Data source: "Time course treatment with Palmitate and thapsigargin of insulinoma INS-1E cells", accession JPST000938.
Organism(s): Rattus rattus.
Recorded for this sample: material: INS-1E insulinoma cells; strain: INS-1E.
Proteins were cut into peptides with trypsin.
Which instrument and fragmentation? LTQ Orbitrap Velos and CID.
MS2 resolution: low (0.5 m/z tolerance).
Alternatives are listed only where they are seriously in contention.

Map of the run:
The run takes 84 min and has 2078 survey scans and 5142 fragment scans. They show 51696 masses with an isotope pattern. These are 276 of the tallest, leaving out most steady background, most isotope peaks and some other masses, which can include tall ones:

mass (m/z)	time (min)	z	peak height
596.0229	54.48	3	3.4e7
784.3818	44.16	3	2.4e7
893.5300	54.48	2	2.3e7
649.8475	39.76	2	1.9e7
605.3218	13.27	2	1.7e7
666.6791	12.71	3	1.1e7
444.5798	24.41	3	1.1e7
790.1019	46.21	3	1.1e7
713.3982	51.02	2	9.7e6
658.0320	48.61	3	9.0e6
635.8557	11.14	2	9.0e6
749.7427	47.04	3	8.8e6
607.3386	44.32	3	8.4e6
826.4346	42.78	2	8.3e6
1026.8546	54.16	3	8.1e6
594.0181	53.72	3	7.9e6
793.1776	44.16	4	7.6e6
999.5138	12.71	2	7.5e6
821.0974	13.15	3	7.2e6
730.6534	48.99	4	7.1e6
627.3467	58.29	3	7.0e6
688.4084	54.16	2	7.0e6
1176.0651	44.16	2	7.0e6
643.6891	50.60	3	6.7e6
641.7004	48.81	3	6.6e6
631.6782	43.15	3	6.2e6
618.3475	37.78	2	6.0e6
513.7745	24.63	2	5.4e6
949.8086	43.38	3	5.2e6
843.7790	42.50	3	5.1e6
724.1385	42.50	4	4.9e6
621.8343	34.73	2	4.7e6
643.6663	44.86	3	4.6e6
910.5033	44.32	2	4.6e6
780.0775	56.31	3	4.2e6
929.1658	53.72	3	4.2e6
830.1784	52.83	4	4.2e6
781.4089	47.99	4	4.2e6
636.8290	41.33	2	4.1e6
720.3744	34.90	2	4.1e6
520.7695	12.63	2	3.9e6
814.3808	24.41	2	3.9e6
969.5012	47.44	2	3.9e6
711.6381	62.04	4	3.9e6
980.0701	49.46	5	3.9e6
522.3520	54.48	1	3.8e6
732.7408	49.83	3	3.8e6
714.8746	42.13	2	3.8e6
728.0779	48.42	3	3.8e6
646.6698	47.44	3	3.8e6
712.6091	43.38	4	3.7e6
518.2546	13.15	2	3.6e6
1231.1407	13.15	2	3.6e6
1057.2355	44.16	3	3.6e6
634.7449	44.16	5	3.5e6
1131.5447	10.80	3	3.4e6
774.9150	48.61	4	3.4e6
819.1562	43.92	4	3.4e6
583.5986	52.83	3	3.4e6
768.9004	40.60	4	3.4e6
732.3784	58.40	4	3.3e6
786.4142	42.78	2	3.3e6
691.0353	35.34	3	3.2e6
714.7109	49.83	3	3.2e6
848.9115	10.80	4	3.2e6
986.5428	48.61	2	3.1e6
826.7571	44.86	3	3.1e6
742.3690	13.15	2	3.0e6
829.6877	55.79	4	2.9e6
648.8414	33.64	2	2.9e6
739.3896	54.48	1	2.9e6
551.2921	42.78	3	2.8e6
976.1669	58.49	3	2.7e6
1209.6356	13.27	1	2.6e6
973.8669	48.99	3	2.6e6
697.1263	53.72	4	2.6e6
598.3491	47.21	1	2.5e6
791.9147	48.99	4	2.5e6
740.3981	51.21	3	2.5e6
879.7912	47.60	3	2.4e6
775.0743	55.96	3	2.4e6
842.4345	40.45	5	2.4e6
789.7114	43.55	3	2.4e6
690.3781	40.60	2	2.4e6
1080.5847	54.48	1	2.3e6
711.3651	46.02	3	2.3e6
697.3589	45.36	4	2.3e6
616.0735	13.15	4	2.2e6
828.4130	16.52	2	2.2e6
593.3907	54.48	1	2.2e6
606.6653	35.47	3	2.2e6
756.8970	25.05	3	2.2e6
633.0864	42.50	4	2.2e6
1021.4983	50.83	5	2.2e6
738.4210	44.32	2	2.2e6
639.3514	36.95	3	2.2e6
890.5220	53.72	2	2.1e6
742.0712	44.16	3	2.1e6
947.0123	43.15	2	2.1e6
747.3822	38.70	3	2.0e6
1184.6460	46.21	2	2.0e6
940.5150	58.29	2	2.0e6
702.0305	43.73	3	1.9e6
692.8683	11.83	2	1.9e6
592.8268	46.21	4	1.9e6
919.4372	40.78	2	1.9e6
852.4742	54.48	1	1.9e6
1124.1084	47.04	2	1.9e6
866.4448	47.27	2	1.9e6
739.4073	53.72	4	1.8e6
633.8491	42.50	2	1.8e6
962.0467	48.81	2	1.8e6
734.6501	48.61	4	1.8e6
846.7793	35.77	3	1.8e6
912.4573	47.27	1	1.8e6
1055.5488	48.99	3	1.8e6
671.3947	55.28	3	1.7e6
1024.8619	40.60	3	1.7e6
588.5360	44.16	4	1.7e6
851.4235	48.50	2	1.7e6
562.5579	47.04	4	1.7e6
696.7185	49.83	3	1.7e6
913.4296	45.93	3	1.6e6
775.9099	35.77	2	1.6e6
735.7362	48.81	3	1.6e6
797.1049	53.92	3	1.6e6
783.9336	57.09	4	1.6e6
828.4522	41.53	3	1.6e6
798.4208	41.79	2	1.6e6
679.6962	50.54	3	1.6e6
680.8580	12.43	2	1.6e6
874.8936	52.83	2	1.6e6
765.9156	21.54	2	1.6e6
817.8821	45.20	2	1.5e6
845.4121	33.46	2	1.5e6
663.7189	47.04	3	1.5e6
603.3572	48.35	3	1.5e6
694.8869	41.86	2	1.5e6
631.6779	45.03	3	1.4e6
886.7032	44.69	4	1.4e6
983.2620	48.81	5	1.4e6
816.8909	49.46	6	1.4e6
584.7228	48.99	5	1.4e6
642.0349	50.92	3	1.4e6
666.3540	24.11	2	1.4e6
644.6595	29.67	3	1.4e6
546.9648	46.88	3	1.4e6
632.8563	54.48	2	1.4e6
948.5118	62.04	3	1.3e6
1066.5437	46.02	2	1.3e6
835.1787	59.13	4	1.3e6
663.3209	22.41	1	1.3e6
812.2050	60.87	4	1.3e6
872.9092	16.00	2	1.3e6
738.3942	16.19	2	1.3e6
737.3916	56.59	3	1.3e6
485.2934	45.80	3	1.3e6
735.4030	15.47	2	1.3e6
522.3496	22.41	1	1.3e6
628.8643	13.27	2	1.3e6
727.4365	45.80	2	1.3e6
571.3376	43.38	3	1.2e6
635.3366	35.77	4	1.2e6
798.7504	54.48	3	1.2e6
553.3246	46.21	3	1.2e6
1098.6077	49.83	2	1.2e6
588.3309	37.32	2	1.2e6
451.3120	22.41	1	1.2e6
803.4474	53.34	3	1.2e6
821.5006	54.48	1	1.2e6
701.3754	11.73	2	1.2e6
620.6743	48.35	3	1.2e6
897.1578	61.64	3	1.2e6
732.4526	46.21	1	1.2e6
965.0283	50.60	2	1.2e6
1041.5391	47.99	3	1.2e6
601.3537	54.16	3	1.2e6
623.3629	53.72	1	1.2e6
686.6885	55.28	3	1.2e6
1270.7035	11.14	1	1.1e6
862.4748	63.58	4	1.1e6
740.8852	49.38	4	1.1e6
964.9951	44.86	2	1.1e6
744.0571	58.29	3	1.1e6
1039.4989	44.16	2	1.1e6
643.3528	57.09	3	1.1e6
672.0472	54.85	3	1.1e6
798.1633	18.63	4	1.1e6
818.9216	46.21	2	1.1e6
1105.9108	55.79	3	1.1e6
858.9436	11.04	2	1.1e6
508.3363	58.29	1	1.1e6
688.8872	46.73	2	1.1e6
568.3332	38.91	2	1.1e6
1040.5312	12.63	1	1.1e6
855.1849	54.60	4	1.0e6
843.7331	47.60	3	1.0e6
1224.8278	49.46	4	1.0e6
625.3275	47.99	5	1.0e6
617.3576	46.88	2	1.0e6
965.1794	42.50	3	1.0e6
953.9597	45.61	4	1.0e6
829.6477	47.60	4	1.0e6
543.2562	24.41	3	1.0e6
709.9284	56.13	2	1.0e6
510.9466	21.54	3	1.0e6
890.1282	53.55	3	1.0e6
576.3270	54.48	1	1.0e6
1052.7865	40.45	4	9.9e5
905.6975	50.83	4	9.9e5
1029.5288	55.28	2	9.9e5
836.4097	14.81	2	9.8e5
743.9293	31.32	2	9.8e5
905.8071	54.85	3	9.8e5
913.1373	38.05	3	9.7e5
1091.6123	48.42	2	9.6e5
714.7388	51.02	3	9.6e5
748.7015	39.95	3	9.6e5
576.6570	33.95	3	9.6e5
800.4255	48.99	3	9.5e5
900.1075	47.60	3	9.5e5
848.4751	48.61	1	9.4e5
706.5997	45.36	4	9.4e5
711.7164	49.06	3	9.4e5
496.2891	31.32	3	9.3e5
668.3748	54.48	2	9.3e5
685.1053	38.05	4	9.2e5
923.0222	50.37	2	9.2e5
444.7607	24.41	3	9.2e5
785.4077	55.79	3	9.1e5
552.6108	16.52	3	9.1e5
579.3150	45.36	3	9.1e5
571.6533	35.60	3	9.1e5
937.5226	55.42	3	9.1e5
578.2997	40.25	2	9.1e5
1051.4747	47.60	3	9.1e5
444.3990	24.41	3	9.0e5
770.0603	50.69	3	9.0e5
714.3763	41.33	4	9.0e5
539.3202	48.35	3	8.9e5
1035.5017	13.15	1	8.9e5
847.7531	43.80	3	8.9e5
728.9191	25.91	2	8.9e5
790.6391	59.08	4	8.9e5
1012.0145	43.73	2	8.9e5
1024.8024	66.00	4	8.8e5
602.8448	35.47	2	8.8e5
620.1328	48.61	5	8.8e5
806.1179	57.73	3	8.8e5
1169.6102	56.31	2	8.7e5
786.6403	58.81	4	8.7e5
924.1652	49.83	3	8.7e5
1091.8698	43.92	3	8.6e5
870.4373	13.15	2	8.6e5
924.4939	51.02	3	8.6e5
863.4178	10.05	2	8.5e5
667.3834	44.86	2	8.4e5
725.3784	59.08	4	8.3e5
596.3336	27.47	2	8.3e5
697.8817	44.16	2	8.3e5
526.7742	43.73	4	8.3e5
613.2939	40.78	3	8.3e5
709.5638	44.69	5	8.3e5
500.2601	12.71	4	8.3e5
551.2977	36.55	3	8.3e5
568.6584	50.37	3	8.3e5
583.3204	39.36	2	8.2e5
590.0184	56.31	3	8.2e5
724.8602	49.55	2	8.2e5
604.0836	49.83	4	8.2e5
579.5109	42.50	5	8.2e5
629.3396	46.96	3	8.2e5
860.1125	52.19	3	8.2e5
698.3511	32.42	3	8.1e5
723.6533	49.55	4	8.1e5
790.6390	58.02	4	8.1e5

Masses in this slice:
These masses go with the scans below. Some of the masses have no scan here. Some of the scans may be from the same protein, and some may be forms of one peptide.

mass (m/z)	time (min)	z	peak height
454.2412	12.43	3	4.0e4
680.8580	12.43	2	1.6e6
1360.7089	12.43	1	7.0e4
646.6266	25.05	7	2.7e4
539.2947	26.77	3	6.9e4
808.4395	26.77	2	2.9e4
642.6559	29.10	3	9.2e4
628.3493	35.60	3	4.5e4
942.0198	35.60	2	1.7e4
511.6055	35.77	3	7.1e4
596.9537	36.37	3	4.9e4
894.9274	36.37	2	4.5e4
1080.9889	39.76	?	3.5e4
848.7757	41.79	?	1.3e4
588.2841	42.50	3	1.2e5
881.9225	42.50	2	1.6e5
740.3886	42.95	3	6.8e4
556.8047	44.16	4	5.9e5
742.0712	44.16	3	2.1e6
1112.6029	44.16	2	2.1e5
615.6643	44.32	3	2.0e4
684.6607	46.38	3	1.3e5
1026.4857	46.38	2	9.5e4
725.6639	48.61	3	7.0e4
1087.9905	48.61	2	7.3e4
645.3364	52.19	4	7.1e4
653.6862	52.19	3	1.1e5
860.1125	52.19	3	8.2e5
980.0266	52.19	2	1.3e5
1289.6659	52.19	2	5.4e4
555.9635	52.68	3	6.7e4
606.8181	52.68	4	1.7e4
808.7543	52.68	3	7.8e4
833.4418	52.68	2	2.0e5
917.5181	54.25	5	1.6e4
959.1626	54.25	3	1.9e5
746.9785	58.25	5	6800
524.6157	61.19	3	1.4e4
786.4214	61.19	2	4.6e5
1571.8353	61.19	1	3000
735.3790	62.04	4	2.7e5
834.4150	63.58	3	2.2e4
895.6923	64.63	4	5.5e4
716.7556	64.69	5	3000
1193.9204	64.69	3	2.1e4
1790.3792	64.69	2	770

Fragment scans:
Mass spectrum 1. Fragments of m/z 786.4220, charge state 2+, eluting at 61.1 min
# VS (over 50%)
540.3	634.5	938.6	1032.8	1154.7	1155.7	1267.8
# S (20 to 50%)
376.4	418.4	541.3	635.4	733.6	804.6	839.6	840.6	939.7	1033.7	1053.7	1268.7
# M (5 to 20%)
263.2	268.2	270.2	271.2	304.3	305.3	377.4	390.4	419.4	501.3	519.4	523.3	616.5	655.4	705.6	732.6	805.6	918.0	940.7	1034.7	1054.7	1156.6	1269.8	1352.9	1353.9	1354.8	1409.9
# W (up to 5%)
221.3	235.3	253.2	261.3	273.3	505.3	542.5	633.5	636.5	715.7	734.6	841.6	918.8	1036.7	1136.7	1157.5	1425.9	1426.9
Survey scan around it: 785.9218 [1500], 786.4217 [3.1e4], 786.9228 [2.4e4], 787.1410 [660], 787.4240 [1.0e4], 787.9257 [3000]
Match: (itraq8)-ITDVALDFW(diox)R
Match confidence: very likely
Peak labels:
a1+: 390.4
b1+: 418.4
b1+ M+1: 419.4
b2-H2O+: 501.3
b2+: 519.4
y3-NH3+: 523.3
y3+: 540.3
y3+ M+1: 541.3
b3-H2O+: 616.5
b3+: 634.5
b3+ M+1: 635.4
y4+: 655.4
a4+: 705.6
b4+: 733.6
b4+ M+1: 734.6
b5+: 804.6
b5+ M+1: 805.6
y6+: 839.6
y6+ M+1: 840.6
y7+: 938.6
y7+ M+1: 939.7
b7+: 1032.8
b7+ M+1: 1033.7
y8-NH3+: 1036.7
y8+: 1053.7
y8+ M+1: 1054.7
y9-H2O+: 1136.7
y9+: 1154.7
y9+ M+1: 1155.7

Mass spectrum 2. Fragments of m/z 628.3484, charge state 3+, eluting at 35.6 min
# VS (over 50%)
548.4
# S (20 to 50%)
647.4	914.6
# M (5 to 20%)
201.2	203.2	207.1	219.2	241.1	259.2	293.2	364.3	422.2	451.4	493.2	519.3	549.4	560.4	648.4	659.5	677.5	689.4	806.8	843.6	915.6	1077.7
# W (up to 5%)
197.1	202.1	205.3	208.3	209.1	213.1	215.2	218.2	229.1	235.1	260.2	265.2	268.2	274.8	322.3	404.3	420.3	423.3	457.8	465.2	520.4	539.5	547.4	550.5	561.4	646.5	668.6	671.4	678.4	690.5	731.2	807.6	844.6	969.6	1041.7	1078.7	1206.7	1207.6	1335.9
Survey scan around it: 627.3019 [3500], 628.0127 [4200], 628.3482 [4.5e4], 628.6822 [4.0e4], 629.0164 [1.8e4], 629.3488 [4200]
Match: (itraq8)-DVQPVAYEEPK(itraq8)
Match confidence: near certain
Peak labels:
y2++: 274.8
b1+: 420.3
b5++: 422.2
y1+: 451.4
b6++: 457.8
b2+: 519.3
b7++: 539.5
y2+: 548.4
y2+ M+1: 549.4
b3+: 647.4
b3+ M+1: 648.4
b9++: 668.6
y3+: 677.5
y3+ M+1: 678.4
b5+: 843.6
b5+ M+1: 844.6
b6+: 914.6
b6+ M+1: 915.6
y5+: 969.6
b7+: 1077.7
b7+ M+1: 1078.7
b8+: 1206.7
b8+ M+1: 1207.6
b9+: 1335.9

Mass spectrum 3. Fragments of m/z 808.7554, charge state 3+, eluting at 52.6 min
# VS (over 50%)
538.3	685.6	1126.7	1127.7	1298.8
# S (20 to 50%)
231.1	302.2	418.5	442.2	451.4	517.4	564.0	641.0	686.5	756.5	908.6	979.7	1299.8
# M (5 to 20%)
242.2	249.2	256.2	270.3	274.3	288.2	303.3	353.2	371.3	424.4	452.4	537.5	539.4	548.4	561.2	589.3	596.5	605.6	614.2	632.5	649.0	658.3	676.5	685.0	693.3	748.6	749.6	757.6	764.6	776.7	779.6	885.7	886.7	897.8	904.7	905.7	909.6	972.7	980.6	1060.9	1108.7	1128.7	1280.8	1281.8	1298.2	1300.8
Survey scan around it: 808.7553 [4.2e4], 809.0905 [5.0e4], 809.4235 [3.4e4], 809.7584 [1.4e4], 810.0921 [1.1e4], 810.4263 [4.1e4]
Match: (itraq8)-LVDFEAM(ox)TAPGSEAFSK(itraq8)
Match confidence: near certain
Peak labels:
b1+: 418.5
y1+: 451.4
y1+ M+1: 452.4
b2+: 517.4
y2+: 538.3
y2+ M+1: 539.4
y8++: 564.0
b8-H2O++: 605.6
b3+: 632.5
b9-H2O++ or y10-H2O++: 641.0
y3+: 685.6
y3+ M+1: 686.5
y4+: 756.5
y4+ M+1: 757.6
b4+: 779.6
y5+: 885.7
y5+ M+1: 886.7
b5+: 908.6
b5+ M+1: 909.6
y6+: 972.7
b6+: 979.7
b6+ M+1: 980.6
y8-H2O+ or b7-H2O+: 1108.7
y8+ or b7+: 1126.7
y10-H2O+ or b9-H2O+: 1280.8
y10+ or b9+: 1298.8

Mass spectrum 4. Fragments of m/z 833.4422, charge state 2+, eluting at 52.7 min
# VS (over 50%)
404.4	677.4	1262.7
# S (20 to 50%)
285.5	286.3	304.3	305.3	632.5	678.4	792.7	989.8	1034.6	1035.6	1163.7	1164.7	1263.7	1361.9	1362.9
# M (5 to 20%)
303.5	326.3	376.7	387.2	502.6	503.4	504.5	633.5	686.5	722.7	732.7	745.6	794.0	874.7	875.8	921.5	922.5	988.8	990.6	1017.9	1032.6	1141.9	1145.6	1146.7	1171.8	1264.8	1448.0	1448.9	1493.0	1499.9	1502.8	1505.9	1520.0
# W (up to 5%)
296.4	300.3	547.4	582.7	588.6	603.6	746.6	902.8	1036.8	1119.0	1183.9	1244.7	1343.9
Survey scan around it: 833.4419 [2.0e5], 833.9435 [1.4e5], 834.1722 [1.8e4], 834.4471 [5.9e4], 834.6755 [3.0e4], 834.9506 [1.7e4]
Match: (itraq8)-VVELEDC(cam)ITQR
Match confidence: near certain
Peak labels:
y2-NH3+: 286.3
y3-NH3+: 387.2
y3+ or b1+: 404.4
b2+: 503.4
y9++: 582.7
b3+: 632.5
b3+ M+1: 633.5
y5+: 677.4
y5+ M+1: 678.4
b4+: 745.6
b4+ M+1: 746.6
b5+: 874.7
b5+ M+1: 875.8
y7+: 921.5
b6+: 989.8
b6+ M+1: 990.6
y8+: 1034.6
y8+ M+1: 1035.6
y9-H2O+: 1145.6
y9+: 1163.7
y9+ M+1: 1164.7
y10+: 1262.7
y10+ M+1: 1263.7

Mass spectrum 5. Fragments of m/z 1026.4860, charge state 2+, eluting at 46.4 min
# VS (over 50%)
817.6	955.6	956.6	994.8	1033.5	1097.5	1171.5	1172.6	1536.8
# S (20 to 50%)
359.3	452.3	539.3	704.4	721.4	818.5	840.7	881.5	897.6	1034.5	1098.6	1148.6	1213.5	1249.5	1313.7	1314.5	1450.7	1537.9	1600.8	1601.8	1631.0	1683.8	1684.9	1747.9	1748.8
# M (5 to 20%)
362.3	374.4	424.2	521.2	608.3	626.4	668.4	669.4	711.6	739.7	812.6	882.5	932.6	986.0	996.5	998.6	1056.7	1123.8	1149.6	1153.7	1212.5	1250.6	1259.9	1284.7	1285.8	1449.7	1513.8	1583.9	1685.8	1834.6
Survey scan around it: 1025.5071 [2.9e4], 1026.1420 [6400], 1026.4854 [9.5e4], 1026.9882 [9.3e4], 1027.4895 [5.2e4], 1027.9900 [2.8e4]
Match: (itraq8)-FSSITDTDIC(cam)NAM(ox)TR
Match confidence: near certain
Peak labels:
a1+: 424.2
b1+: 452.3
b2-H2O+: 521.2
b2+: 539.3
y5+ or b3-H2O+: 608.3
b3+: 626.4
a4+: 711.6
b4-H2O+: 721.4
b4+: 739.7
a5+: 812.6
b5+: 840.7
y7+: 881.5
y7+ M+1: 882.5
b6+: 955.6
b6+ M+1: 956.6
y8+: 996.5
b7+: 1056.7
y9+: 1097.5
y9+ M+1: 1098.6
b8-H2O+: 1153.7
b8+: 1171.5
b8+ M+1: 1172.6
y10+: 1212.5
b9+: 1284.7
y11+: 1313.7
y13+: 1513.8
y14+: 1600.8
y14+ M+1: 1601.8

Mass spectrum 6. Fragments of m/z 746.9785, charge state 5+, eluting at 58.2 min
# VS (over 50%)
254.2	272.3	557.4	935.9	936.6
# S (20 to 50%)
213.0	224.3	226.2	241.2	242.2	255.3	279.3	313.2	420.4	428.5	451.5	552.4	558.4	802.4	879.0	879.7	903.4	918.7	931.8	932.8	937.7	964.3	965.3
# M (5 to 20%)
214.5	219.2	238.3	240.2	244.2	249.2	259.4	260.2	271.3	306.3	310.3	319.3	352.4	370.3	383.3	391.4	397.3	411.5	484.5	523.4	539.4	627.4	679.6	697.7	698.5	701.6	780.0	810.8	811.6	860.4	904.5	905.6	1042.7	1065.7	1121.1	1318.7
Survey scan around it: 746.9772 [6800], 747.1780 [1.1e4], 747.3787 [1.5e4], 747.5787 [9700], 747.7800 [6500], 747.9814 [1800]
Match: (itraq8)-DYLGDFIEHYAQLGPSQPPDLAQAQDEPRR
Match confidence: very likely
Peak labels:
y4++: 279.3
y2-H2O+: 313.2
b1+: 420.4
y3+: 428.5
y4-H2O+: 539.4
y4+: 557.4
y4+ M+1: 558.4
b12++: 879.0
y16++: 903.4
y17++: 931.8
b13++: 935.9
b14++: 964.3

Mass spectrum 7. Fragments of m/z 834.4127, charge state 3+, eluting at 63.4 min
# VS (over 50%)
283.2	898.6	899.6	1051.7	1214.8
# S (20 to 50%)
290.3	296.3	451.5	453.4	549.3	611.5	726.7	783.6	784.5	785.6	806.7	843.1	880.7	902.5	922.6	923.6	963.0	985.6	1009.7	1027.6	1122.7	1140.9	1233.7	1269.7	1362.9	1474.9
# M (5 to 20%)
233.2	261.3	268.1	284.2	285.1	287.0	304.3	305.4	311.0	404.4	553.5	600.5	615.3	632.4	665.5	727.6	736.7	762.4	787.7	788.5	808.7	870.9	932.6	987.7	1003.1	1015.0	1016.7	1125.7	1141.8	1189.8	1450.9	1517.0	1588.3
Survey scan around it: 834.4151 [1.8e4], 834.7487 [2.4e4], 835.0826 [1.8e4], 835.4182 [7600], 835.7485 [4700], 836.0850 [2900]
Match: (itraq8)-VLM(ox)C(cam)VQYFLEDGDC(cam)K(itraq8)
Match confidence: near certain
Peak labels:
b1+: 404.4
y1+: 451.5
y2+: 611.5
y4+: 783.6
y5+: 898.6
y5+ M+1: 899.6
b5+: 923.6
y6+: 1027.6
b6+: 1051.7
b7+: 1214.8
y9+: 1450.9
b9+: 1474.9

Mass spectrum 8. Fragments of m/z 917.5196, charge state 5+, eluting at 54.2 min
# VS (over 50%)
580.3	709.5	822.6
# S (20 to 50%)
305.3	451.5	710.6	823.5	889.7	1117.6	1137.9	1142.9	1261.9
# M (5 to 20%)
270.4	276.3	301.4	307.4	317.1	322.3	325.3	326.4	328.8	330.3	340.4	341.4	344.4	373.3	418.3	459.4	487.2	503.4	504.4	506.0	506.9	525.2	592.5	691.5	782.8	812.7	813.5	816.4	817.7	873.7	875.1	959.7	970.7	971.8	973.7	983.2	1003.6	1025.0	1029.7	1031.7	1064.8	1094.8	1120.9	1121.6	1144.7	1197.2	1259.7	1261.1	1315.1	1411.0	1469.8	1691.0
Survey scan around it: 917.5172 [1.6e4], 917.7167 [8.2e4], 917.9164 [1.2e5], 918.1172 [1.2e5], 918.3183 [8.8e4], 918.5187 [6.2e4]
Match: (itraq8)-ESAPQVLLPEEEK(itraq8)IIVEETK(itraq8)SNGQTVIEEK(itraq8)
Match confidence: very likely
Peak labels:
y1+: 451.5
b2-H2O+: 503.4
y2+: 580.3
b3+: 592.5
y3-H2O+: 691.5
y3+: 709.5
y3+ M+1: 710.6
b5+: 817.7
y4+: 822.6
y4+ M+1: 823.5
y12++: 971.8
b7+: 1029.7
b8+: 1142.9

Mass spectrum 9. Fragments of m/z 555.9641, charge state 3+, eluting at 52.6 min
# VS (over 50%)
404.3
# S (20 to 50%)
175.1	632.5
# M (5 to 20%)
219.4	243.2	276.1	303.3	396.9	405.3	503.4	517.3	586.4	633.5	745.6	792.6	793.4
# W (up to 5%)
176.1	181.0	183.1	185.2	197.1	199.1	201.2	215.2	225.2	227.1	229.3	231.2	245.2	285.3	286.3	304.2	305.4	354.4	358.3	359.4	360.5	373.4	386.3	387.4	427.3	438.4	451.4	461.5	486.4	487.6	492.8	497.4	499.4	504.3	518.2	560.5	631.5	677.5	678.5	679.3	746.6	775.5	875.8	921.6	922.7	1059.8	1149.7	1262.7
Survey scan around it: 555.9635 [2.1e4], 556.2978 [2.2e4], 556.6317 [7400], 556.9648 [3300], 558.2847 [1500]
Same neutral mass as scan 4, in a different charge state and at about the same time. The peaks in common include scan 4's b2+, b4+, y5+ and y7+.
Match: (itraq8)-VVELEDC(cam)ITQR
Match confidence: near certain
Peak labels:
y1+: 175.1
y2-NH3+: 286.3
y2+: 303.3
y3-H2O+: 386.3
y6++: 396.9
y3+ or b1+: 404.3
y7++: 461.5
y4-H2O+: 499.4
b2+: 503.4
b2+ M+1: 504.3
y4+: 517.3
y4+ M+1: 518.2
y5+: 677.5
y5+ M+1: 678.5
b4+: 745.6
y6-NH3+: 775.5
y6+: 792.6
y7+: 921.6
b7+: 1149.7

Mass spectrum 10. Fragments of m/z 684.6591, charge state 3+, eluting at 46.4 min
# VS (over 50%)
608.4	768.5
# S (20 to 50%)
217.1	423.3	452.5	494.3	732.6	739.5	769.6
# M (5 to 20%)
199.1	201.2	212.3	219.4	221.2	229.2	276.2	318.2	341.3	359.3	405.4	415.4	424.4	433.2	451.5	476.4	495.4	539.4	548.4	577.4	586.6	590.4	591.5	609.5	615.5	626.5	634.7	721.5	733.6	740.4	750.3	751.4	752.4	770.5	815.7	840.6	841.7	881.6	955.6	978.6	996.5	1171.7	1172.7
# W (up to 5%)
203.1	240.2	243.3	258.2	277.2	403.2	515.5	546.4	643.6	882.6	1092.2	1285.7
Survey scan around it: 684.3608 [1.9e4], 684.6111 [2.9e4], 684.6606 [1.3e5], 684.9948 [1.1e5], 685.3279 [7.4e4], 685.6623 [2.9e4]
The same neutral mass as scan 5, in a different charge state and at about the same time. The peaks in common include that scan's b2+, b3+, b4+, b5+, b6+, b8+, y7+ and y8+.
Match: (itraq8)-FSSITDTDIC(cam)NAM(ox)TR
Match confidence: near certain
Peak labels:
y3++: 212.3
y2-H2O+: 258.2
y2+: 276.2
y3+: 423.3
b1+: 452.5
y4-H2O+: 476.4
y4+: 494.3
y4+ M+1: 495.4
b2+: 539.4
b8-H2O++: 577.4
b8++: 586.6
y5-H2O+: 590.4
y5+: 608.4
y5+ M+1: 609.5
b3+: 626.5
b4-H2O+: 721.5
b4+: 739.5
b4+ M+1: 740.4
y6-H2O+: 750.3
y6+: 768.5
y6+ M+1: 769.6
b12++: 815.7
b5+: 840.6
b5+ M+1: 841.7
y7+: 881.6
y7+ M+1: 882.6
b6+: 955.6
y8+: 996.5
b8+: 1171.7
b8+ M+1: 1172.7

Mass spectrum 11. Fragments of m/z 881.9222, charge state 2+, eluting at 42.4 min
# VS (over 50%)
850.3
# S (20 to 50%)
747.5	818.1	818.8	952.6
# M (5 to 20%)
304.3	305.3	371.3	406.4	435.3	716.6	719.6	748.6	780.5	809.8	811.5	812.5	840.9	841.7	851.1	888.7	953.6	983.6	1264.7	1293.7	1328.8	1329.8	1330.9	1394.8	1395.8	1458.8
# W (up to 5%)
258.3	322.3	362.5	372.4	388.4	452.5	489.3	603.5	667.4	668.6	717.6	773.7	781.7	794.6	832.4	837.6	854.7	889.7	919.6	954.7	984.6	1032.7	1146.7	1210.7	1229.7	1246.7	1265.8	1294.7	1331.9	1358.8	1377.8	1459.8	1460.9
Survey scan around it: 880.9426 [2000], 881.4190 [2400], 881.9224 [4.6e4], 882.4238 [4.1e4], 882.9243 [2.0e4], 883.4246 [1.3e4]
Match: (itraq8)-TM(ox)NLGDFNDIM(ox)R
Match confidence: very likely
Peak labels:
y2-H2O+: 304.3
y2-NH3+: 305.3
y2+: 322.3
b1+: 406.4
y3+: 435.3
b3+: 667.4
b4+: 780.5
b4+ M+1: 781.7
y6-NH3+: 794.6
y6+: 811.5
y6+ M+1: 812.5
b5+: 837.6
b6+: 952.6
b6+ M+1: 953.6
y8+: 983.6
y8+ M+1: 984.6
y10+: 1210.7
b9+: 1328.8
b9+ M+1: 1329.8

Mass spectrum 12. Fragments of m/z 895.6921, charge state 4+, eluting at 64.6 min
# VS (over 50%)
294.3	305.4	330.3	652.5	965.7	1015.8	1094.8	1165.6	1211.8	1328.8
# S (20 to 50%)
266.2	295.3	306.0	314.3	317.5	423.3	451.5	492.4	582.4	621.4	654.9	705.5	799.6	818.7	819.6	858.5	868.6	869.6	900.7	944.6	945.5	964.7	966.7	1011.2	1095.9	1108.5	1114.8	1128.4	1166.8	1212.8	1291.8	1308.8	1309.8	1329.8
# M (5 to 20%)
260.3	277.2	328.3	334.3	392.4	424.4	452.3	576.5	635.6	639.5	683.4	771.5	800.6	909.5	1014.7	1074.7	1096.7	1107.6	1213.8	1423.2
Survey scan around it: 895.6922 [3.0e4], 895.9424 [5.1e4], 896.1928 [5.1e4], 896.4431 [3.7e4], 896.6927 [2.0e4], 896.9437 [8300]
Match: (itraq8)-SALELFEAYSM(ox)AEM(ox)TFNPPVESFNSK(itraq8)
Match confidence: near certain
Peak labels:
b1+: 392.4
y1+: 451.5
b3+: 576.5
y3-NH3+: 635.6
y3+: 652.5
b4+: 705.5
y4+: 799.6
y4+ M+1: 800.6
b5+: 818.7
b5+ M+1: 819.6
y5-H2O+: 868.6
y13-H2O++: 900.7
y13++: 909.5
b6+: 965.7
b6+ M+1: 966.7
y6+: 1015.8
b7+: 1094.8
b7+ M+1: 1095.9
y7+: 1114.8
y8+: 1211.8
y8+ M+1: 1212.8
y9-NH3+: 1291.8
y9+: 1308.8
y9+ M+1: 1309.8
b9+: 1328.8
b9+ M+1: 1329.8

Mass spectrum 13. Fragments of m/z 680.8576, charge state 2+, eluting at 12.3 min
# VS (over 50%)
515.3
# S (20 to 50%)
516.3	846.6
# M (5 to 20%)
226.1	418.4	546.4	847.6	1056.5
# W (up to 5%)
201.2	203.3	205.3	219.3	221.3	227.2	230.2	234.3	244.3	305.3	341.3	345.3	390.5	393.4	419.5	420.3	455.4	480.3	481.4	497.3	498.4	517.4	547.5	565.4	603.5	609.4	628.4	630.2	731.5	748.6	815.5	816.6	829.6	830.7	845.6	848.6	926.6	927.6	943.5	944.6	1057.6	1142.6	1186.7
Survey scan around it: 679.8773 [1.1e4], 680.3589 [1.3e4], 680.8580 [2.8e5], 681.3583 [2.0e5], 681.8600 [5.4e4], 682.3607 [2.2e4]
Match: (itraq8)-IQGQDPQDR
Match confidence: near certain
Peak labels:
a1+: 390.5
b1+ or y3+: 418.4
y4-H2O+: 497.3
y4-NH3+: 498.4
y4+: 515.3
y4+ M+1: 516.3
b2+: 546.4
b2+ M+1: 547.5
y7+: 815.5
y7+ M+1: 816.6
b5+: 846.6
b5+ M+1: 847.6

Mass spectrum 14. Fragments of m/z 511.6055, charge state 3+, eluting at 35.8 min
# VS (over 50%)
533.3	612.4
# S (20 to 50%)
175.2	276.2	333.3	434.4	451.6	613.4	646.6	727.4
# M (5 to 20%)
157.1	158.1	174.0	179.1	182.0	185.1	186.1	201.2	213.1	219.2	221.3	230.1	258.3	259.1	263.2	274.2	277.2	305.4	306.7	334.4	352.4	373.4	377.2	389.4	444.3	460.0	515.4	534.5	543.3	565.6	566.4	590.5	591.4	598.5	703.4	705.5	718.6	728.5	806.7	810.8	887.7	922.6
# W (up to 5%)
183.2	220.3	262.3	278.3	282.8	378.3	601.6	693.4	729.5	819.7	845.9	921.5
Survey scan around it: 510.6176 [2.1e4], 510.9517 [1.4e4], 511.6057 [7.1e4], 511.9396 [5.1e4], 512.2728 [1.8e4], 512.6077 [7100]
Match: (itraq8)-EVLC(cam)DPT(-h2o)VASR
Match confidence: very likely
Peak labels:
y1+: 175.2
y5++: 258.3
y2+: 262.3
y6++: 306.7
y3+: 333.3
b1+: 434.4
y8++: 444.3
b2+: 533.3
b2+ M+1: 534.5
y6+: 612.4
y6+ M+1: 613.4
b3+: 646.6
y7+: 727.4
y7+ M+1: 728.5
b4+: 806.7
y8+: 887.7
b5+: 921.5

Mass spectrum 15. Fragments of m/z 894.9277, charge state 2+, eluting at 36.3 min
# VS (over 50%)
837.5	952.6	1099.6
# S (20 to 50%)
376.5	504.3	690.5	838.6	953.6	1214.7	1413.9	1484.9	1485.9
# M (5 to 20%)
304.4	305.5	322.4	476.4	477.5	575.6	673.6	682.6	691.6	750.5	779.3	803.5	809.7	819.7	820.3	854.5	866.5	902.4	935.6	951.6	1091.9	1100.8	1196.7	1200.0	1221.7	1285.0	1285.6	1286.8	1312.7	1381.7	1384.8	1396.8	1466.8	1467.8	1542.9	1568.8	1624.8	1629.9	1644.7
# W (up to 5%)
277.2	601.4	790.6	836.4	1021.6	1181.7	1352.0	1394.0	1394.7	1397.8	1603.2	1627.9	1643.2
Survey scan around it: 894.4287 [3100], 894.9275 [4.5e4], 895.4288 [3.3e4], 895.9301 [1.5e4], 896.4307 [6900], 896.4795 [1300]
Match: (itraq8)-AQADFDSC(cam)ISSQR
Match confidence: near certain
Peak labels:
b1+: 376.5
a2+: 476.4
b2+: 504.3
b3+: 575.6
b4-NH3+: 673.6
b4+: 690.5
b4+ M+1: 691.6
y6+: 750.5
a5+: 809.7
y7+: 837.5
y7+ M+1: 838.6
y8+: 952.6
y8+ M+1: 953.6
b7-H2O+: 1021.6
y9+: 1099.6
y9+ M+1: 1100.8
b8-H2O+: 1181.7
y10-H2O+: 1196.7
y10+: 1214.7
y11+: 1285.6
y11+ M+1: 1286.8
b9+: 1312.7
b10-H2O+: 1381.7
y12-NH3+: 1396.8
y12-NH3+ M+1: 1397.8
y12+: 1413.9

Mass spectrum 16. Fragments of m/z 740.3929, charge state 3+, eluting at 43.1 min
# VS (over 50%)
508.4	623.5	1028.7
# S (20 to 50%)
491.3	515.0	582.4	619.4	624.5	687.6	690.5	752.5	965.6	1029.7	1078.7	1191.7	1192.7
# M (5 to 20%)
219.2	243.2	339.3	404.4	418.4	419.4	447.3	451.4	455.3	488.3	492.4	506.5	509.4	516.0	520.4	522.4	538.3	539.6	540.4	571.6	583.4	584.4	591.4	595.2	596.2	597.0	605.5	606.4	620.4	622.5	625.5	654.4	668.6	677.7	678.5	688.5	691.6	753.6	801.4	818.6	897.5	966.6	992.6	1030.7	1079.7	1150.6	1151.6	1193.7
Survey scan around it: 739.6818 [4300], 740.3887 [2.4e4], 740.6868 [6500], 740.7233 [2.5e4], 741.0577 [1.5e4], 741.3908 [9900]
Match: (itraq8)-NTASDGDLIPLQAQSTQR
Match confidence: near certain
Peak labels:
y3+: 404.4
b1+: 419.4
y4+: 491.3
y9++: 515.0
b2+: 520.4
y10++: 571.6
b3+: 591.4
y5+: 619.4
y5+ M+1: 620.4
y6+: 690.5
y6+ M+1: 691.6
y7+: 818.6
b7+: 965.6
b7+ M+1: 966.6
y9+: 1028.7
y9+ M+1: 1029.7
b8+: 1078.7
b8+ M+1: 1079.7
b9+: 1191.7
b9+ M+1: 1192.7

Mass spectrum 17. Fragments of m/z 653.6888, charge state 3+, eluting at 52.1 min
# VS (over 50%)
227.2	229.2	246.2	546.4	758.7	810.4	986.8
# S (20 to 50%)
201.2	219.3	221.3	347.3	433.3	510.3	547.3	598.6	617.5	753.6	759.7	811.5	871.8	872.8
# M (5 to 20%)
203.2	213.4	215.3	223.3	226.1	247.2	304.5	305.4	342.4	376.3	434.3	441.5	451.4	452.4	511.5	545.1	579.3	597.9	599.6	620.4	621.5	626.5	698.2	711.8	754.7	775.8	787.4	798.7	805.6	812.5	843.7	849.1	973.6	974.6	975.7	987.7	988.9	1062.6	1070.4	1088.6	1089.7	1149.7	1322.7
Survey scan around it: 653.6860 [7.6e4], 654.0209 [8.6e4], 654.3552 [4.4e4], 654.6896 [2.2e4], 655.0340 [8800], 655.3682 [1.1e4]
Match: (itraq8)-QLVLIDYGDQYTAR
Match confidence: near certain
Peak labels:
y2+: 246.2
y3+: 347.3
b1+: 433.3
y4+: 510.3
y4+ M+1: 511.5
y9++: 545.1
b2+: 546.4
b2+ M+1: 547.3
a3+: 617.5
y5-H2O+: 620.4
y6+: 753.6
b4+: 758.7
b4+ M+1: 759.7
y7+: 810.4
y7+ M+1: 811.5
a5+: 843.7
b5+: 871.8
y8+: 973.6
b6+: 986.8
b6+ M+1: 987.7
y9+: 1088.6
y9+ M+1: 1089.7
b7+: 1149.7

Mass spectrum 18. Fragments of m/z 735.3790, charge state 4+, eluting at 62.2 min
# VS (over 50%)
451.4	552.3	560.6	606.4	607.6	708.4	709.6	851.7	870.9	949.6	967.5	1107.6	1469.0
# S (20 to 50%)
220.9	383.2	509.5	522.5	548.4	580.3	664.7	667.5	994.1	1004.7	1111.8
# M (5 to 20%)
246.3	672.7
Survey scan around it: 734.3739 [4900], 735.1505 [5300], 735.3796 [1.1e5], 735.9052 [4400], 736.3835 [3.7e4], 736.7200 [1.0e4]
Match: none found

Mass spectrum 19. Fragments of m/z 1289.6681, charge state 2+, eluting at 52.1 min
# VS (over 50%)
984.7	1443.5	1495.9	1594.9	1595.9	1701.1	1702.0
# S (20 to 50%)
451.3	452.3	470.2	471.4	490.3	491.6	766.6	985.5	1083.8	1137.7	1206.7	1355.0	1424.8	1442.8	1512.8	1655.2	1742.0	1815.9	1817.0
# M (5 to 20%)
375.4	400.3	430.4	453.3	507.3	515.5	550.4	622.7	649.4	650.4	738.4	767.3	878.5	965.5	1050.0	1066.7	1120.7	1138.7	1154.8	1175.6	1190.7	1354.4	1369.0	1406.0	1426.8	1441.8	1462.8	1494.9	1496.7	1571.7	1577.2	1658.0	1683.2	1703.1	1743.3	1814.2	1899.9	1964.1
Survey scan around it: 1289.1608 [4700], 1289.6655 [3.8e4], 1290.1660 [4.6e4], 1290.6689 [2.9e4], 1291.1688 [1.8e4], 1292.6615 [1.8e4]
Match: (itraq8)-ANC(cam)IDSTASAEAVFASEVK(itraq8)
Match confidence: near certain
Peak labels:
y1+: 451.3
b2+: 490.3
y2+: 550.4
y4+: 766.6
b5+: 878.5
b6+ or y16++: 965.5
y6+: 984.7
y6+ M+1: 985.5
b7+: 1066.7
y7+: 1083.8
b8-NH3+: 1120.7
b8+: 1137.7
b8+ M+1: 1138.7
y8+: 1154.8
b9-H2O+: 1206.7
y10+: 1355.0
b11+: 1424.8
y11+: 1441.8
y12-H2O+: 1494.9
b12+: 1495.9
b13+: 1594.9
y14+: 1701.1
y14+ M+1: 1702.0
b14+: 1742.0
b16+: 1899.9

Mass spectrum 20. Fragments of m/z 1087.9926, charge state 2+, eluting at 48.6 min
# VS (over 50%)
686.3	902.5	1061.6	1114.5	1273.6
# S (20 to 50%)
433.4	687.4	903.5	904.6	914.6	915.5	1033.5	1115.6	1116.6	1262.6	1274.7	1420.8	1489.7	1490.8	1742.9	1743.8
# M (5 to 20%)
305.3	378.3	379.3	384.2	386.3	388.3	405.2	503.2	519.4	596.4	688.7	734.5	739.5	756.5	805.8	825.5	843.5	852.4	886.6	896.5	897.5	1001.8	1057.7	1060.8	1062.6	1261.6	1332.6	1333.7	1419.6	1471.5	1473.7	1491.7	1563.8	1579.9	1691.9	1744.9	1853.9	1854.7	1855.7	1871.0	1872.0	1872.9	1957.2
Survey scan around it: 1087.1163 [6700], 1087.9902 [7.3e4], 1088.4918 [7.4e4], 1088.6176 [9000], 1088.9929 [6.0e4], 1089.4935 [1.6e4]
Match: (itraq8)-QYC(cam)SAFPDTDGYFGSR
Match confidence: near certain
Peak labels:
a1+: 405.2
b1+: 433.4
b2+: 596.4
y6+: 686.3
y6+ M+1: 687.4
b3-NH3+: 739.5
b3+: 756.5
b4-H2O+: 825.5
b4+: 843.5
a5+: 886.6
b5-H2O+: 896.5
y8+: 902.5
y8+ M+1: 903.5
b5+: 914.6
a6+: 1033.5
b6+: 1061.6
b6+ M+1: 1062.6
y10+: 1114.5
y10+ M+1: 1115.6
y11+: 1261.6
b8+: 1273.6
b8+ M+1: 1274.7
y12+: 1332.6
y12+ M+1: 1333.7
y13+: 1419.6
b10+: 1489.7
b10+ M+1: 1490.8
y14+: 1579.9
b12-H2O+: 1691.9
y15+: 1742.9
y15+ M+1: 1743.8

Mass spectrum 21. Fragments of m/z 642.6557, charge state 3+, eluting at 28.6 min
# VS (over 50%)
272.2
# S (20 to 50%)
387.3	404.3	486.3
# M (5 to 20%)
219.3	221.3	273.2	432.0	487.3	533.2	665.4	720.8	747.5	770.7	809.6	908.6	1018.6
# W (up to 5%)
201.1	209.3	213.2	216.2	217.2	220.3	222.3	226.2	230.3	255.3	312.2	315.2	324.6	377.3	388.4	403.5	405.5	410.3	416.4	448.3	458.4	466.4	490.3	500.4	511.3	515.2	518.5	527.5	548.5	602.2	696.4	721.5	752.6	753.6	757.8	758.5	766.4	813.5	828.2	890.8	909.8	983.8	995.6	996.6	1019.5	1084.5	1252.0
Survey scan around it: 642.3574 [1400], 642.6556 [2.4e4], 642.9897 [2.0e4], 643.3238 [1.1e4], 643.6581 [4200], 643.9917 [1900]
Match: no confident match

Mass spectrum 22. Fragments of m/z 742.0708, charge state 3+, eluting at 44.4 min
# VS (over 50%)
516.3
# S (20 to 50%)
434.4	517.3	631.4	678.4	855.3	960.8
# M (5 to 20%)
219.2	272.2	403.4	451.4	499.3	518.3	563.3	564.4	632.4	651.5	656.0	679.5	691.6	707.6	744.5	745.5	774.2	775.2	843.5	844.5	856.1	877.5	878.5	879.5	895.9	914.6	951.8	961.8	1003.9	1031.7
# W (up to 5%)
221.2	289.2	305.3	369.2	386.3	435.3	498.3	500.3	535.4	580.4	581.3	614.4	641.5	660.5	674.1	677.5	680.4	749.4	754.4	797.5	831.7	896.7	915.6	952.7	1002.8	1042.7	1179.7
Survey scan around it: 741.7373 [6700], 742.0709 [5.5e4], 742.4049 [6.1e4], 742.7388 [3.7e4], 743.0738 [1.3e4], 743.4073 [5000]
Match: (itraq8)-EEDAEK(itraq8)AVIDLNNR
Match confidence: near certain
Peak labels:
y2-NH3+: 272.2
y2+: 289.2
y3-NH3+: 386.3
y3+: 403.4
b1+: 434.4
b1+ M+1: 435.3
y4-NH3+: 499.3
y4-NH3+ M+1: 500.3
y4+: 516.3
y4+ M+1: 517.3
a2+: 535.4
b2+: 563.3
b2+ M+1: 564.4
y5+: 631.4
y5+ M+1: 632.4
b6++: 656.0
b3-H2O+: 660.5
y9++: 674.1
b3+: 678.4
b3+ M+1: 679.5
b7++: 691.6
y6+: 744.5
y6+ M+1: 745.5
b4+: 749.4
y11++: 774.2
b9++: 797.5
y12++: 831.7
y7+: 843.5
y7+ M+1: 844.5
b10++: 855.3
b5+: 878.5
b5+ M+1: 879.5
y8+: 914.6
y8+ M+1: 915.6

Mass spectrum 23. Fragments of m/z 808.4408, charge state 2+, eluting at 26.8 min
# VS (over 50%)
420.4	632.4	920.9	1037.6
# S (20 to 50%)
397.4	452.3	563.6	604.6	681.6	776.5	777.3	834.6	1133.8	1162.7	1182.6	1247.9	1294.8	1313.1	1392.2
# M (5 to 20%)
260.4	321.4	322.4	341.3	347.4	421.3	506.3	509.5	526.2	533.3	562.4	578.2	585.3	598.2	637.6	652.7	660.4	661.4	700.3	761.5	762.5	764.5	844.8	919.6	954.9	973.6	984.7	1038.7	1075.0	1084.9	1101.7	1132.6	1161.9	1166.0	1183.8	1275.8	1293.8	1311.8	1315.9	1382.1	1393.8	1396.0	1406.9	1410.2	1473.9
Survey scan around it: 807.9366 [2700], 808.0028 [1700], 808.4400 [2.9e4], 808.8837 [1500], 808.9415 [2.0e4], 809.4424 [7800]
Match: (itraq8)-DLVEM(ox)EQK(itraq8)
Match confidence: near certain
Peak labels:
b1+: 420.4
b1+ M+1: 421.3
b2+: 533.3
y2-NH3+: 562.4
a3+: 604.6
b3+: 632.4
b4+: 761.5
y5+: 984.7
b6+: 1037.6
b6+ M+1: 1038.7

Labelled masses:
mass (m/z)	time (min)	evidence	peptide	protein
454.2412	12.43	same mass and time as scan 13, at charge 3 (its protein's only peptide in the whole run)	(itraq8)-IQGQDPQDR	Mrc2 (rests on one peptide)
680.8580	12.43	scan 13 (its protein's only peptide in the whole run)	(itraq8)-IQGQDPQDR	Mrc2 (rests on one peptide)
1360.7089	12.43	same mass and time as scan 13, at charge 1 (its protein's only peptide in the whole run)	(itraq8)-IQGQDPQDR	Mrc2 (rests on one peptide)
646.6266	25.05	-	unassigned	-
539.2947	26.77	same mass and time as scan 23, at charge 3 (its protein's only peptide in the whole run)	(itraq8)-DLVEM(ox)EQK(itraq8)	Golgb1 (rests on one peptide)
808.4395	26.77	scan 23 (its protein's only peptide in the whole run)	(itraq8)-DLVEM(ox)EQK(itraq8)	Golgb1 (rests on one peptide)
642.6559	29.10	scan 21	unassigned	-
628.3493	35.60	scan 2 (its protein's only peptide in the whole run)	(itraq8)-DVQPVAYEEPK(itraq8)	Smad5 (rests on one peptide)
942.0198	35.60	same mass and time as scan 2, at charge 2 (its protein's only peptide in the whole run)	(itraq8)-DVQPVAYEEPK(itraq8)	Smad5 (rests on one peptide)
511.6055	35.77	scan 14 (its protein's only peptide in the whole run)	(itraq8)-EVLC(cam)DPT(-h2o)VASR	Pelo (rests on one peptide)
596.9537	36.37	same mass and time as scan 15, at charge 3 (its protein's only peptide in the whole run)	(itraq8)-AQADFDSC(cam)ISSQR	Prrc2b (rests on one peptide)
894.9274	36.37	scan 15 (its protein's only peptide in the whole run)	(itraq8)-AQADFDSC(cam)ISSQR	Prrc2b (rests on one peptide)
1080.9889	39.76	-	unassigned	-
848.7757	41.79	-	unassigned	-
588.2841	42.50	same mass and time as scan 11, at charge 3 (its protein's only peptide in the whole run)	(itraq8)-TM(ox)NLGDFNDIM(ox)R	Tnrc6b (rests on one peptide)
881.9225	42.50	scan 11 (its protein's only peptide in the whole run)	(itraq8)-TM(ox)NLGDFNDIM(ox)R	Tnrc6b (rests on one peptide)
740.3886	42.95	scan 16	(itraq8)-NTASDGDLIPLQAQSTQR	Tbl3
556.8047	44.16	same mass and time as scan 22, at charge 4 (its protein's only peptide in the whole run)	(itraq8)-EEDAEK(itraq8)AVIDLNNR	U2af1 (rests on one peptide)
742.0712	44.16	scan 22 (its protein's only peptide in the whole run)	(itraq8)-EEDAEK(itraq8)AVIDLNNR	U2af1 (rests on one peptide)
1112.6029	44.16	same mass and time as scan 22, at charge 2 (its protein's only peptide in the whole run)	(itraq8)-EEDAEK(itraq8)AVIDLNNR	U2af1 (rests on one peptide)
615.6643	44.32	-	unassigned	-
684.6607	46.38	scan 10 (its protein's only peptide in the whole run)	(itraq8)-FSSITDTDIC(cam)NAM(ox)TR	Top3b (rests on one peptide)
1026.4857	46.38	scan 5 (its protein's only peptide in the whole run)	(itraq8)-FSSITDTDIC(cam)NAM(ox)TR	Top3b (rests on one peptide)
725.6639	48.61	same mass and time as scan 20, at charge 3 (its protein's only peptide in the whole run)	(itraq8)-QYC(cam)SAFPDTDGYFGSR	Pcif1 (rests on one peptide)
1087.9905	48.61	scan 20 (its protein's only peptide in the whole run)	(itraq8)-QYC(cam)SAFPDTDGYFGSR	Pcif1 (rests on one peptide)
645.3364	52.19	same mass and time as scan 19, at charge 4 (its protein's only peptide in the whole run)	(itraq8)-ANC(cam)IDSTASAEAVFASEVK(itraq8)	Fbl (rests on one peptide)
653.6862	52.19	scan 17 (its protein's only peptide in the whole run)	(itraq8)-QLVLIDYGDQYTAR	Nme7 (rests on one peptide)
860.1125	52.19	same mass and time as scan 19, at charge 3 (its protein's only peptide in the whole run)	(itraq8)-ANC(cam)IDSTASAEAVFASEVK(itraq8)	Fbl (rests on one peptide)
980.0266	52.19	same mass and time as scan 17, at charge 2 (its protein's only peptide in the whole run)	(itraq8)-QLVLIDYGDQYTAR	Nme7 (rests on one peptide)
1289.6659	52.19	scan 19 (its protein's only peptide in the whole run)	(itraq8)-ANC(cam)IDSTASAEAVFASEVK(itraq8)	Fbl (rests on one peptide)
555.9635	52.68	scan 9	(itraq8)-VVELEDC(cam)ITQR	Golga4
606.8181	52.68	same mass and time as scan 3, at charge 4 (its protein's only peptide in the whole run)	(itraq8)-LVDFEAM(ox)TAPGSEAFSK(itraq8)	Ttc13 (rests on one peptide)
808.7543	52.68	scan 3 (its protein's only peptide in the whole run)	(itraq8)-LVDFEAM(ox)TAPGSEAFSK(itraq8)	Ttc13 (rests on one peptide)
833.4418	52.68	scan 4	(itraq8)-VVELEDC(cam)ITQR	Golga4
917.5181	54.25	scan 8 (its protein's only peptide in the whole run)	(itraq8)-ESAPQVLLPEEEK(itraq8)IIVEETK(itraq8)SNGQTVIEEK(itraq8)	Arhgef7 (rests on one peptide)
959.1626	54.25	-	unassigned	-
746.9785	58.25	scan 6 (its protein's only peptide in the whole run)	(itraq8)-DYLGDFIEHYAQLGPSQPPDLAQAQDEPRR	RCG49429 (A6J305) (rests on one peptide)
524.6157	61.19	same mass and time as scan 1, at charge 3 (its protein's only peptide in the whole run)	(itraq8)-ITDVALDFW(diox)R	Tor1a (rests on one peptide)
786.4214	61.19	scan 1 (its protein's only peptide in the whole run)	(itraq8)-ITDVALDFW(diox)R	Tor1a (rests on one peptide)
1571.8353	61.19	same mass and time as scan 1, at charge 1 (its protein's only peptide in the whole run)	(itraq8)-ITDVALDFW(diox)R	Tor1a (rests on one peptide)
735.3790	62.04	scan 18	unassigned	-
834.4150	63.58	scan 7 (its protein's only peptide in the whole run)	(itraq8)-VLM(ox)C(cam)VQYFLEDGDC(cam)K(itraq8)	Prkcd (rests on one peptide)
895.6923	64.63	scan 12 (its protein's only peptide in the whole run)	(itraq8)-SALELFEAYSM(ox)AEM(ox)TFNPPVESFNSK(itraq8)	Noc3l (rests on one peptide)
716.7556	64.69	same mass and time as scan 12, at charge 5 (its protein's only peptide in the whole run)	(itraq8)-SALELFEAYSM(ox)AEM(ox)TFNPPVESFNSK(itraq8)	Noc3l (rests on one peptide)
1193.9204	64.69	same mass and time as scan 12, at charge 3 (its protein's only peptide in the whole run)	(itraq8)-SALELFEAYSM(ox)AEM(ox)TFNPPVESFNSK(itraq8)	Noc3l (rests on one peptide)
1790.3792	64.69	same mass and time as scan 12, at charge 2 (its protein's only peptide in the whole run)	(itraq8)-SALELFEAYSM(ox)AEM(ox)TFNPPVESFNSK(itraq8)	Noc3l (rests on one peptide)